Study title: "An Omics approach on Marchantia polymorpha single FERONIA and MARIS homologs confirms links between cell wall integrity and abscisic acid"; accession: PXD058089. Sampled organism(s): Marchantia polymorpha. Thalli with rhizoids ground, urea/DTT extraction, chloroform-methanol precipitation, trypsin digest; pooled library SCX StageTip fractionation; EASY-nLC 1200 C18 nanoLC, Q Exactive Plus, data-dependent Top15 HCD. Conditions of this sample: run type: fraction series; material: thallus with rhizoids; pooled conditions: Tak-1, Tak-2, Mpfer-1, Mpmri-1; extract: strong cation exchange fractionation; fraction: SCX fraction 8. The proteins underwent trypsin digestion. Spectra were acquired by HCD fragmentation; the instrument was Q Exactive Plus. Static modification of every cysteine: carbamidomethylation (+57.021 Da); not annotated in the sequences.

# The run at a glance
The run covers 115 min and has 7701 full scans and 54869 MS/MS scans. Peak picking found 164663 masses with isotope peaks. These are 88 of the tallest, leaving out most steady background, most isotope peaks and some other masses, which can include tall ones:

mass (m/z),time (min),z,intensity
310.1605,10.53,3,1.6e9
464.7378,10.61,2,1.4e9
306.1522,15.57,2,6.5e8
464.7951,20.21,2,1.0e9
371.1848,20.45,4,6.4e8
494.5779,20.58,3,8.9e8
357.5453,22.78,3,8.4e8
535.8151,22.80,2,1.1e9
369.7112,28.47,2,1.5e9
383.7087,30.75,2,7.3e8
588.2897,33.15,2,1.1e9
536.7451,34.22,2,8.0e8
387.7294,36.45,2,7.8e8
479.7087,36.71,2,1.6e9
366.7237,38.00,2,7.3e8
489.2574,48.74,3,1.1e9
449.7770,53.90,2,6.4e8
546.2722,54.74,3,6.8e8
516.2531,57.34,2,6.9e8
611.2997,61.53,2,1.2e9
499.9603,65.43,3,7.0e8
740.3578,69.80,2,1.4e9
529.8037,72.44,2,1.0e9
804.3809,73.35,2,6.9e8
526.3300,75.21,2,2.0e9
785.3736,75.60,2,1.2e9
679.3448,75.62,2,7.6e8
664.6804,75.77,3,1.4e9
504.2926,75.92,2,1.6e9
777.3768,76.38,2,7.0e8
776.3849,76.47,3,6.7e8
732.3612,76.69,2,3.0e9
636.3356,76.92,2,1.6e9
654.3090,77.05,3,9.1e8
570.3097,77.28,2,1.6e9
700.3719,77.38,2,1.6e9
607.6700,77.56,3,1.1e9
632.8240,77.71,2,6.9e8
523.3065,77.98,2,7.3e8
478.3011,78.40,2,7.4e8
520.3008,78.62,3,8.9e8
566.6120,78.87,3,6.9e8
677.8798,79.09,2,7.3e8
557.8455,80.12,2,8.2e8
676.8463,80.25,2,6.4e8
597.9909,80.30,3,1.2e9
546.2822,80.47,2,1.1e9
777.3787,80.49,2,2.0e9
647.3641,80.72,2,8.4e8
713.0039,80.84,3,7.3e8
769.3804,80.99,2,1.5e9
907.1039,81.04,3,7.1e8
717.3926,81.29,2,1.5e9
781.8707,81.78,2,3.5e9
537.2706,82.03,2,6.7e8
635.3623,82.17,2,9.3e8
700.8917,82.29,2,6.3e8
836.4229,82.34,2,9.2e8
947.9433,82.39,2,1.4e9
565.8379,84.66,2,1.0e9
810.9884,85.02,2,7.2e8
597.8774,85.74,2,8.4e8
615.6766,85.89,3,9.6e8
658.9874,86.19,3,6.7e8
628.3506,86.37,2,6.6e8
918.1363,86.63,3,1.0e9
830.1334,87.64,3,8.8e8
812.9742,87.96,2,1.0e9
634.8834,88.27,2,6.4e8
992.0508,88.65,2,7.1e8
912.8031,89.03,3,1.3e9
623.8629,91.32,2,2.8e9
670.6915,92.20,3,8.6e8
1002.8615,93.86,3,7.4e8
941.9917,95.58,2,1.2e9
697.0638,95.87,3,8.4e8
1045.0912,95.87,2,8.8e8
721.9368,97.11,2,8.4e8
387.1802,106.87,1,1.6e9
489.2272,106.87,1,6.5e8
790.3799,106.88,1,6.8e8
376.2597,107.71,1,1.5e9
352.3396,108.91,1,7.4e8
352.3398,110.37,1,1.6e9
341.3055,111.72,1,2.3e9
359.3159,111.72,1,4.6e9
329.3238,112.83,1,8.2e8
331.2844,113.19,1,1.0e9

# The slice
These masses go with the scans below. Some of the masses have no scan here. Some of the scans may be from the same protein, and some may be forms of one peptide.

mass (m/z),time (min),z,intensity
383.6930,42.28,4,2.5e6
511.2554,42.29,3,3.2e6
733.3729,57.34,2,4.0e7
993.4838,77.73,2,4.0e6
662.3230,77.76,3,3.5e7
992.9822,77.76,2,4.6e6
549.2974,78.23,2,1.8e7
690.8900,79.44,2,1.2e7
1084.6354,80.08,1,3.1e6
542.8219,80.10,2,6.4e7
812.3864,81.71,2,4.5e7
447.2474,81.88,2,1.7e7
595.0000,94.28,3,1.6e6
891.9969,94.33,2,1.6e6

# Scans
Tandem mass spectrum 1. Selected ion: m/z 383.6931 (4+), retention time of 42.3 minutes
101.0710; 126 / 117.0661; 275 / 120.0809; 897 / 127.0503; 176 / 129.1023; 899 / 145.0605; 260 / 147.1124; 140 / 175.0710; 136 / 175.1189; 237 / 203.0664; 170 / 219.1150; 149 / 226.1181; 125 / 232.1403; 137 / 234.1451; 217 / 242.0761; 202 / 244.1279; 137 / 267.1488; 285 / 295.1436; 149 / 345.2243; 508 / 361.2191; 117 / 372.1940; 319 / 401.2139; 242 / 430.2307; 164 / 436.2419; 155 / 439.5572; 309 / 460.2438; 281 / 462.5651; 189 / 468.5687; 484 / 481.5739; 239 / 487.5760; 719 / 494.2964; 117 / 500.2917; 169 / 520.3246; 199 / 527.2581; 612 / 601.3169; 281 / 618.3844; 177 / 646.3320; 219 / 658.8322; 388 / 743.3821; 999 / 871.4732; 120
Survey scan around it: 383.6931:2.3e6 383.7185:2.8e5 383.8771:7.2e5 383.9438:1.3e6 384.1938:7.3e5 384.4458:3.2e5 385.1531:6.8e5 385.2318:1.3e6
Annotation:
743.3821	y6
487.5760	y13 3+
527.2581	int. KPWD
345.2243	y3
468.5687	y12 3+
658.8322	y11 2+
372.1940	y6 2+
439.5572	y11 3+
601.3169	y10 2+
117.0661	int. GS-CO
145.0605	int. GS
401.2139	y10 3+
175.1189	y1
646.3320	y5
127.0503	int. GS-H2O
203.0664	int. SD
500.2917	y8 2+
436.2419	y7 2+
232.1403	y2
244.1279	int. DK
175.0710	int. SD-CO
101.0710	a2
871.4732	y7
Candidate: AGSDSDKKPWDLGR
Confidence: very strong, 99%
Source protein: NADH:ubiquinone oxidoreductase intermediate-associated protein 30 domain-containing protein (AXG93_3658s1030, A0A176VM39)

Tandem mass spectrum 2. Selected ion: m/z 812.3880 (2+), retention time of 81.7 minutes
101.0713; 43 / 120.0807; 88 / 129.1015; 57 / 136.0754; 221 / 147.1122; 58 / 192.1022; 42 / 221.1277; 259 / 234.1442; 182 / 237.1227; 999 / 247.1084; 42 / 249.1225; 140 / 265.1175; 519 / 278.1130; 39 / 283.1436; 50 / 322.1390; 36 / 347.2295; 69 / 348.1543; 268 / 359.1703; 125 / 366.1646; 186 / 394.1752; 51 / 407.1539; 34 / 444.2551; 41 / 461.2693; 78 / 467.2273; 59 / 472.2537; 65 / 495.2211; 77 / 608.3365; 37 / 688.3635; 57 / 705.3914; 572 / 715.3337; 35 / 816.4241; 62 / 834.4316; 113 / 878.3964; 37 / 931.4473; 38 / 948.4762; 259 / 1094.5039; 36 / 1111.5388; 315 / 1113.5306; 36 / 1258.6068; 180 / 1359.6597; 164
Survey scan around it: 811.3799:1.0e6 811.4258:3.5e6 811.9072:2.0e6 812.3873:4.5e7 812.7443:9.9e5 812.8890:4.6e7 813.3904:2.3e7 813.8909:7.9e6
Annotation:
237.1227	a2
705.3914	y6
265.1175	b2
1111.5388	y9
348.1543	b3-H2O
221.1277	int. TF-CO
948.4762	y8
136.0754	Imm-Y
366.1646	b3
234.1442	y2
1258.6068	y10
1359.6597	y11
249.1225	int. TF
359.1703	int. PFN
834.4316	y7
120.0807	Imm-F
461.2693	y4
495.2211	b4-H2O
347.2295	y3
472.2537	int. PFNL
816.4241	y7-H2O
147.1122	y1
688.3635	y6-NH3
129.1015	y1-H2O
247.1084	b2-H2O
278.1130	int. YN
931.4473	y8-NH3
608.3365	y5
1094.5039	y9-NH3
407.1539	int. YNE
Candidate: TYTFYNEPFNLSK
Confidence: very strong, 99%
Source protein: NADH:ubiquinone oxidoreductase intermediate-associated protein 30 domain-containing protein (AXG93_3658s1030, A0A176VM39)

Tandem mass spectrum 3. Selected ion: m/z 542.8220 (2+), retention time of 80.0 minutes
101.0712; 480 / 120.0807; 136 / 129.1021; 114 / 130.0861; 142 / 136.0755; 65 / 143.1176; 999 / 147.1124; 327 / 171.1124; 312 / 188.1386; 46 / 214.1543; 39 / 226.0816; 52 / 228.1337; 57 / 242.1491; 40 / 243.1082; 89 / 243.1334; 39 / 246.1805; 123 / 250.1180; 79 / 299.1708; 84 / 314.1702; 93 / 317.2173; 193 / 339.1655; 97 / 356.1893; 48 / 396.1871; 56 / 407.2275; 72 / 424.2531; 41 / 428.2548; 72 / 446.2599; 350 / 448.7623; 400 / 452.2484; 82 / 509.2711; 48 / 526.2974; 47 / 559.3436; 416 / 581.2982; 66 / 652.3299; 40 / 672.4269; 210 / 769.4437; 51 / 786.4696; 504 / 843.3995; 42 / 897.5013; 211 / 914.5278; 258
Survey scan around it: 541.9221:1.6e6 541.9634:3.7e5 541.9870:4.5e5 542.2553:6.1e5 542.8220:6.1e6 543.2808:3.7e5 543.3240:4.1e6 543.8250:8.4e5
Annotation:
143.1176	a2
786.4696	y7
101.0712	Imm-Q
559.3436	y5
448.7623	y8-H2O 2+
446.2599	y4
147.1124	y1
171.1124	b2
914.5278	y8
897.5013	y8-NH3
672.4269	y6
317.2173	y3
130.0861	y1-NH3
246.1805	y2
129.1021	y1-H2O
314.1702	int. IEA
243.1082	int. QN
299.1708	b3
228.1337	int. NL
396.1871	b4-NH3
769.4437	y7-NH3
509.2711	b5-NH3
356.1893	int. LQN
526.2974	b5
242.1491	int. LQ
243.1334	int. IE
214.1543	int. LQ-CO
Candidate: GLQNLIEAVK
Confidence: very strong, 99%
Source protein: NADH:ubiquinone oxidoreductase intermediate-associated protein 30 domain-containing protein (AXG93_3658s1030, A0A176VM39)

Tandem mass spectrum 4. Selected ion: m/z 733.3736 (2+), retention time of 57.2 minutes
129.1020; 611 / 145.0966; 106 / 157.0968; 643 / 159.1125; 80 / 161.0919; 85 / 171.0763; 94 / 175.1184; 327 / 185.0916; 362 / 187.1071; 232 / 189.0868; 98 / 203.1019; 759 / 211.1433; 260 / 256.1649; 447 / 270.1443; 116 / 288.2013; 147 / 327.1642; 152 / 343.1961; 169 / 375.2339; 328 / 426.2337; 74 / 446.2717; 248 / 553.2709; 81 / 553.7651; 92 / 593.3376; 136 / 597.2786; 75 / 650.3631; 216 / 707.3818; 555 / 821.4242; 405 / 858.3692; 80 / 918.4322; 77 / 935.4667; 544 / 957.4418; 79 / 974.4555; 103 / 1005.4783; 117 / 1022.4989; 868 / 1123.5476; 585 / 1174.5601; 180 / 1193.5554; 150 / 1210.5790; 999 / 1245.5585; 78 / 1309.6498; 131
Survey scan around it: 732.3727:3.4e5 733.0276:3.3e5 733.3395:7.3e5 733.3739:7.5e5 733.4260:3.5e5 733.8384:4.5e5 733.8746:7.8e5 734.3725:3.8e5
Annotation:
1210.5790	y12
1022.4989	y10
157.0968	b2
129.1020	a2
1123.5476	y11
707.3818	y7
935.4667	y9
256.1649	b3
821.4242	y8
375.2339	y3
175.1184	y1
446.2717	y4
187.1071	int. VS
650.3631	y6
343.1961	b4
1193.5554	y12-NH3
288.2013	y2
593.3376	y5
1309.6498	y13
1005.4783	y10-NH3
189.0868	int. ST
171.0763	int. ST-H2O
553.7651	y11-NH3 2+
161.0919	int. ST-CO
553.2709	y11-H2O 2+
159.1125	int. VS-CO
918.4322	y9-NH3
597.2786	y12-NH3 2+
426.2337	b5-H2O
Candidate: GVVSTSNNGGFASIR
Confidence: very strong, 99%
Source protein: NADH:ubiquinone oxidoreductase intermediate-associated protein 30 domain-containing protein (AXG93_3658s1030, A0A176VM39)

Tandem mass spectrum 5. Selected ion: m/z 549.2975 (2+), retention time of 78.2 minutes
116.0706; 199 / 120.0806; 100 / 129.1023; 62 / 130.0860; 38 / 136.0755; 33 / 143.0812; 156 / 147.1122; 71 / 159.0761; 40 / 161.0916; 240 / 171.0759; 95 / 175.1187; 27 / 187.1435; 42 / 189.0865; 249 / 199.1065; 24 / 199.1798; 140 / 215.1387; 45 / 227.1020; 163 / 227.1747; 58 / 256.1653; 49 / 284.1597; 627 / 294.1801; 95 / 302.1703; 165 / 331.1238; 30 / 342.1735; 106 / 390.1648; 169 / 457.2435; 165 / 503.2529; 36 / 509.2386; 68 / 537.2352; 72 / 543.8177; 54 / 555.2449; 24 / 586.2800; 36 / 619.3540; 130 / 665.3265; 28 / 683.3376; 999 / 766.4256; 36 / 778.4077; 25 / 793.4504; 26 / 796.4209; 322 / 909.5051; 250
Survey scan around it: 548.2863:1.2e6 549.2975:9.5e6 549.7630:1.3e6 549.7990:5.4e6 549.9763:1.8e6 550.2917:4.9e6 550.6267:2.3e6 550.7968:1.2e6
Annotation:
683.3376	y5
284.1597	b3-H2O
796.4209	y6
909.5051	y7
189.0865	b2
161.0916	a2
390.1648	int. PEY
457.2435	y3
302.1703	b3
227.1020	int. PE
199.1798	int. LL-CO
342.1735	y5 2+
120.0806	Imm-F
294.1801	y2
171.0759	b2-H2O
537.2352	int. PEYF
147.1122	y1
129.1023	y1-H2O
227.1747	int. LL
215.1387	int. TL
187.1435	int. TL-CO
130.0860	y1-NH3
586.2800	y4
136.0755	Imm-Y
665.3265	y5-H2O
778.4077	y6-H2O
199.1065	int. PE-CO
Candidate: STLLPEYFK
Confidence: very strong, 99%
Source protein: NADH:ubiquinone oxidoreductase intermediate-associated protein 30 domain-containing protein (AXG93_3658s1030, A0A176VM39)

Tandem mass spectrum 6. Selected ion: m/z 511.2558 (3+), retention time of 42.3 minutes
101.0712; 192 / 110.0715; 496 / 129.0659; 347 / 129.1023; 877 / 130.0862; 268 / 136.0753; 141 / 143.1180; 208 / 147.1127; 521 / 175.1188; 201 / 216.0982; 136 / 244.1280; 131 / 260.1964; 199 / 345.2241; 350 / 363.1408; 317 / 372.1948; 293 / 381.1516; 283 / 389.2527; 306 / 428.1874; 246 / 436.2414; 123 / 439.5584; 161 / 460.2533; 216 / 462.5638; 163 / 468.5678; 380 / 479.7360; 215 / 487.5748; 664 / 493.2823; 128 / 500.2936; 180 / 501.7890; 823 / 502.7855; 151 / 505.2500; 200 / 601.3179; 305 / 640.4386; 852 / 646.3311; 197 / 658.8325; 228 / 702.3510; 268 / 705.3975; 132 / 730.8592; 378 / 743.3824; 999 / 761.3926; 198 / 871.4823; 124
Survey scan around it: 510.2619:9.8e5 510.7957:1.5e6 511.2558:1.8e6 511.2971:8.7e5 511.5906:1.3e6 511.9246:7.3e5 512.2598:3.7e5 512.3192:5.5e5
The same neutral mass as scan 1, in a different charge state and at about the same time. The peaks in common include scan 1's y7, y7 2+, y8 2+, y10 2+, y11 2+, y11 3+, y12 3+ and y13 3+.
Annotation:
743.3824	y6
487.5748	y13 3+
468.5678	y12 3+
730.8592	y13 2+
345.2241	y3
129.0659	b2
601.3179	y10 2+
372.1948	y6 2+
702.3510	y12 2+
658.8325	y11 2+
460.2533	y4
175.1188	y1
505.2500	p-H2O 3+
646.3311	y5
101.0712	a2
500.2936	y8 2+
439.5584	y11 3+
216.0982	b3
871.4823	y7
436.2414	y7 2+
Candidate: AGSDSDKKPWDLGR
Confidence: very strong, 99%
Source protein: NADH:ubiquinone oxidoreductase intermediate-associated protein 30 domain-containing protein (AXG93_3658s1030, A0A176VM39)

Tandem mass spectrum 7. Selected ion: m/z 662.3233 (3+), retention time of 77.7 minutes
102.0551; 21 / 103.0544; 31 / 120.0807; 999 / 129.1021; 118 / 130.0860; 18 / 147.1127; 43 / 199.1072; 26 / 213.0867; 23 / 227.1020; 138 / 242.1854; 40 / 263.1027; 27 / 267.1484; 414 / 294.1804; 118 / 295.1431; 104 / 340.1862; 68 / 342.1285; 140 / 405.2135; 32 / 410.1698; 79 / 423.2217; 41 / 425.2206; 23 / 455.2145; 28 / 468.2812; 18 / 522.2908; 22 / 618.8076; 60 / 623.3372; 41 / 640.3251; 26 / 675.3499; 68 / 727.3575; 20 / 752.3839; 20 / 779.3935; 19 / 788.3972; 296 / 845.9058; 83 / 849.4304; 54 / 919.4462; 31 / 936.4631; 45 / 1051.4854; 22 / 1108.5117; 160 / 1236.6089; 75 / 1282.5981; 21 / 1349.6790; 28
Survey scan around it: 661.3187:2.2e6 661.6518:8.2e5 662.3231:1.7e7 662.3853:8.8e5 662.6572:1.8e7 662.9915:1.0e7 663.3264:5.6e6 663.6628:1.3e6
Annotation:
120.0807	Imm-F
267.1484	a2
788.3972	y14 2+
1108.5117	y10
342.1285	int. DPE
227.1020	int. PE
129.1021	y1-H2O
294.1804	y2
295.1431	b2
845.9058	y15 2+
410.1698	b3
1236.6089	y11
675.3499	y12 2+
340.1862	int. PEI
618.8076	y11 2+
849.4304	y7
936.4631	y8
147.1127	y1
623.3372	y5
423.2217	y3
242.1854	int. IK
405.2135	y3-H2O
919.4462	y16 2+
1349.6790	y12
455.2145	int. DPEI
263.1027	int. FD
640.3251	int. PEIKGD
199.1072	int. PE-CO
213.0867	int. DP
425.2206	y7 2+
1051.4854	y9
522.2908	y4
102.0551	Imm-E
752.3839	y6
779.3935	y14-H2O 2+
468.2812	int. PEIK
130.0860	y1-NH3
Candidate: FFDPEIKGDSPETVEFK
Confidence: very strong, 99%
Source protein: NADH:ubiquinone oxidoreductase intermediate-associated protein 30 domain-containing protein (AXG93_3658s1030, A0A176VM39)

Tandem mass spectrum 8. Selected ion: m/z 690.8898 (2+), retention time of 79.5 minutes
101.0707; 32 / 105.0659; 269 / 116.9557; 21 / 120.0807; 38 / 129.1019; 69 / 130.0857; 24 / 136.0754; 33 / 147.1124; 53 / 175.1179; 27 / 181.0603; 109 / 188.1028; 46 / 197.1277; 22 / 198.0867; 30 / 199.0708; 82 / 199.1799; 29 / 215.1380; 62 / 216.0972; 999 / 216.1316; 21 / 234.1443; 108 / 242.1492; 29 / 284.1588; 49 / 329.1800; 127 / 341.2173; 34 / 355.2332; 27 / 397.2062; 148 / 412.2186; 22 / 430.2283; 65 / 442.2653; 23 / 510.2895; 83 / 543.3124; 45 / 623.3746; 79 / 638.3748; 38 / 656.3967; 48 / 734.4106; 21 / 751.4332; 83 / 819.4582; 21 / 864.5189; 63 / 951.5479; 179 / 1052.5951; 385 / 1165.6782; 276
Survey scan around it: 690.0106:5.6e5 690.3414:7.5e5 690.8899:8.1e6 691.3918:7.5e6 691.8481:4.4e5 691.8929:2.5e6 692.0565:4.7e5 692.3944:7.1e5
Annotation:
216.0972	b2
1052.5951	y9
1165.6782	y10
951.5479	y8
397.2062	y3
329.1800	b3
234.1443	y2
510.2895	y4
751.4332	y6
199.0708	b2-NH3
623.3746	y5
129.1019	y1-H2O
430.2283	b4
864.5189	y7
215.1380	int. IT
147.1124	y1
188.1028	a2
136.0754	Imm-Y
101.0707	Imm-Q
198.0867	b2-H2O
242.1492	int. QI
355.2332	int. LQL
130.0857	y1-NH3
442.2653	int. SLQL
197.1277	int. IT-H2O
412.2186	b4-H2O
216.1316	y2-H2O
734.4106	y6-NH3
Candidate: SQITSLQLLYSK
Confidence: very strong, 99%
Source protein: NADH:ubiquinone oxidoreductase intermediate-associated protein 30 domain-containing protein (AXG93_3658s1030, A0A176VM39)

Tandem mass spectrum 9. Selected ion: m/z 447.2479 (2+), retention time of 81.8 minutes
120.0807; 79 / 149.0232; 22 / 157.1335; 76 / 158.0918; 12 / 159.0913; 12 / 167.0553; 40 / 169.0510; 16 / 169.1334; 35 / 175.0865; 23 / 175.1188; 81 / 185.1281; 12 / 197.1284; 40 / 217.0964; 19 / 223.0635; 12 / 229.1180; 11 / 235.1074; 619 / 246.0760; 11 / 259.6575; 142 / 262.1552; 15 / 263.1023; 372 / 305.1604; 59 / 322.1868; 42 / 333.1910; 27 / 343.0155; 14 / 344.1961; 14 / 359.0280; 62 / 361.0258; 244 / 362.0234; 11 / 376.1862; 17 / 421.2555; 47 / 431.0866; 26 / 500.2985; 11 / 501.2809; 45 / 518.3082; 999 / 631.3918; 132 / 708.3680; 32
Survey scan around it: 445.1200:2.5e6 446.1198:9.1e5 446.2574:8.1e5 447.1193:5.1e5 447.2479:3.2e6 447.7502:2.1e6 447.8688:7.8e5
Annotation:
518.3082	y4
235.1074	a2
263.1023	b2
259.6575	y4 2+
631.3918	y5
175.1188	y1
120.0807	Imm-F
305.1604	y2-NH3
421.2555	y3
501.2809	y4-NH3
322.1868	y2
197.1284	int. PV
169.1334	int. PV-CO
376.1862	b3
344.1961	int. PVF
158.0918	y1-NH3
500.2985	y4-H2O
Candidate: DFIPVFR
Confidence: very strong, 99%
Source protein: NADH:ubiquinone oxidoreductase intermediate-associated protein 30 domain-containing protein (AXG93_3658s1030, A0A176VM39)

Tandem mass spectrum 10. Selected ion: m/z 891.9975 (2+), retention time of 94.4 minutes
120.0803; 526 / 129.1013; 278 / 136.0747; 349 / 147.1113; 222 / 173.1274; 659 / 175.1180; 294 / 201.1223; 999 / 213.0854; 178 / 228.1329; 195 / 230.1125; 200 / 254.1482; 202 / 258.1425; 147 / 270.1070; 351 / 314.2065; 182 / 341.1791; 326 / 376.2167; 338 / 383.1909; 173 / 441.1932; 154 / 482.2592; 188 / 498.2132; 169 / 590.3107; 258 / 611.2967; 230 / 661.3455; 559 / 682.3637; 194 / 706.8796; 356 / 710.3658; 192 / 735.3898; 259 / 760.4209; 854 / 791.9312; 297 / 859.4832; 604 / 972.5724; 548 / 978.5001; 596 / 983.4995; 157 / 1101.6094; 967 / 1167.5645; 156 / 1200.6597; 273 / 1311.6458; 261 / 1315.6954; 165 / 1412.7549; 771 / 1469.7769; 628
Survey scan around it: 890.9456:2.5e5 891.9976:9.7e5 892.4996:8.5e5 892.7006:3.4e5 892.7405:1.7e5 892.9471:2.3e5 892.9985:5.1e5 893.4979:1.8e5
Annotation:
201.1223	b2
1101.6094	y10
760.4209	y7
1412.7549	y13
173.1274	a2
1469.7769	y14
859.4832	y8
661.3455	y6
972.5724	y9
706.8796	y13 2+
270.1070	int. GPD
376.2167	y3
791.9312	y15 2+
129.1013	y1-H2O
1200.6597	y11
735.3898	y14 2+
590.3107	y5
147.1113	y1
230.1125	int. TQ
682.3637	b7
314.2065	b3
213.0854	int. PD
383.1909	int. LGPD
1315.6954	y12
441.1932	int. PDVE
258.1425	y2-NH3
Candidate: SLLGPDVELVVADVTQK
Confidence: very strong, 99%
Source protein: NADH:ubiquinone oxidoreductase intermediate-associated protein 30 domain-containing protein (AXG93_3658s1030, A0A176VM39)

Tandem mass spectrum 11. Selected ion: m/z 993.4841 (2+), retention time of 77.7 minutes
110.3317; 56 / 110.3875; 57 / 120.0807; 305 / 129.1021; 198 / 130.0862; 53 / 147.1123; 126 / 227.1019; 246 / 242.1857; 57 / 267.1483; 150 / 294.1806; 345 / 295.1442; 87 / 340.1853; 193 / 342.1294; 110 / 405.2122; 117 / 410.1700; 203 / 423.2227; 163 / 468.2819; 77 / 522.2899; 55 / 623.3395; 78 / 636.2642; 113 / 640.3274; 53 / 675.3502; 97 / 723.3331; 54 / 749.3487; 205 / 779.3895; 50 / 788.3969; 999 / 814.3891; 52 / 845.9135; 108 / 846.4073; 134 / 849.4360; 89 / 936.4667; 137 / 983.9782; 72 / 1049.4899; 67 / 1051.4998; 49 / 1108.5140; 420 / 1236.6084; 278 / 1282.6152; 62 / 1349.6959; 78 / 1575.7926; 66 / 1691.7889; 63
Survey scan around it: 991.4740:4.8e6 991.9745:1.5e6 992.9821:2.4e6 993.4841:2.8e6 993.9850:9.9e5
Annotation:
788.3969	y14 2+
1108.5140	y10
294.1806	y2
120.0807	Imm-F
1236.6084	y11
227.1019	int. PE
749.3487	b6
410.1700	b3
129.1021	y1-H2O
340.1853	int. PEI
423.2227	y3
267.1483	a2
936.4667	y8
147.1123	y1
405.2122	y3-H2O
636.2642	b5
342.1294	int. DPE
845.9135	y15 2+
675.3502	y12 2+
849.4360	y7
295.1442	b2
1349.6959	y12
623.3395	y5
468.2819	int. PEIK
983.9782	p-H2O 2+
1049.4899	b9
1575.7926	y14
1691.7889	b15
242.1857	int. IK
522.2899	y4
723.3331	b13-H2O 2+
130.0862	y1-NH3
640.3274	int. PEIKGD
779.3895	y14-H2O 2+
1051.4998	y9
Candidate: FFDPEIKGDSPETVEFK selected as M+1
Confidence: very strong, 99%
Source protein: NADH:ubiquinone oxidoreductase intermediate-associated protein 30 domain-containing protein (AXG93_3658s1030, A0A176VM39)

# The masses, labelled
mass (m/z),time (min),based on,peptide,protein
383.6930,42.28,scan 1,AGSDSDKKPWDLGR,NADH:ubiquinone oxidoreductase intermediate-associated protein 30 domain-containing protein (A0A176VM39)
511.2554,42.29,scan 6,AGSDSDKKPWDLGR,NADH:ubiquinone oxidoreductase intermediate-associated protein 30 domain-containing protein (A0A176VM39)
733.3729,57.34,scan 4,GVVSTSNNGGFASIR,NADH:ubiquinone oxidoreductase intermediate-associated protein 30 domain-containing protein (A0A176VM39)
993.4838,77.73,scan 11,FFDPEIKGDSPETVEFK selected as M+1,NADH:ubiquinone oxidoreductase intermediate-associated protein 30 domain-containing protein (A0A176VM39)
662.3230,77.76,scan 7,FFDPEIKGDSPETVEFK,NADH:ubiquinone oxidoreductase intermediate-associated protein 30 domain-containing protein (A0A176VM39)
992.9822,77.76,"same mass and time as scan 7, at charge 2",FFDPEIKGDSPETVEFK,NADH:ubiquinone oxidoreductase intermediate-associated protein 30 domain-containing protein (A0A176VM39)
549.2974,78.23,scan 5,STLLPEYFK,NADH:ubiquinone oxidoreductase intermediate-associated protein 30 domain-containing protein (A0A176VM39)
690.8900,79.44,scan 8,SQITSLQLLYSK,NADH:ubiquinone oxidoreductase intermediate-associated protein 30 domain-containing protein (A0A176VM39)
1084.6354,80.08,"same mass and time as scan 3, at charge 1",GLQNLIEAVK,NADH:ubiquinone oxidoreductase intermediate-associated protein 30 domain-containing protein (A0A176VM39)
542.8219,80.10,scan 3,GLQNLIEAVK,NADH:ubiquinone oxidoreductase intermediate-associated protein 30 domain-containing protein (A0A176VM39)
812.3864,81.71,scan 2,TYTFYNEPFNLSK,NADH:ubiquinone oxidoreductase intermediate-associated protein 30 domain-containing protein (A0A176VM39)
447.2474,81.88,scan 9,DFIPVFR,NADH:ubiquinone oxidoreductase intermediate-associated protein 30 domain-containing protein (A0A176VM39)
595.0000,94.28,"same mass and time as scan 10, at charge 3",SLLGPDVELVVADVTQK,NADH:ubiquinone oxidoreductase intermediate-associated protein 30 domain-containing protein (A0A176VM39)
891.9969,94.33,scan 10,SLLGPDVELVVADVTQK,NADH:ubiquinone oxidoreductase intermediate-associated protein 30 domain-containing protein (A0A176VM39)

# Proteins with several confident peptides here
- Scans 1, 2, 3, 4, 5, 6, 7, 8, 9, 10 and 11: 9 peptides of NADH:ubiquinone oxidoreductase intermediate-associated protein 30 domain-containing protein (AXG93_3658s1030, A0A176VM39). These scans cover residues 74-87, 91-103, 165-190, 222-248, 306-320, 382-388 and 401-412 of its 601 residues.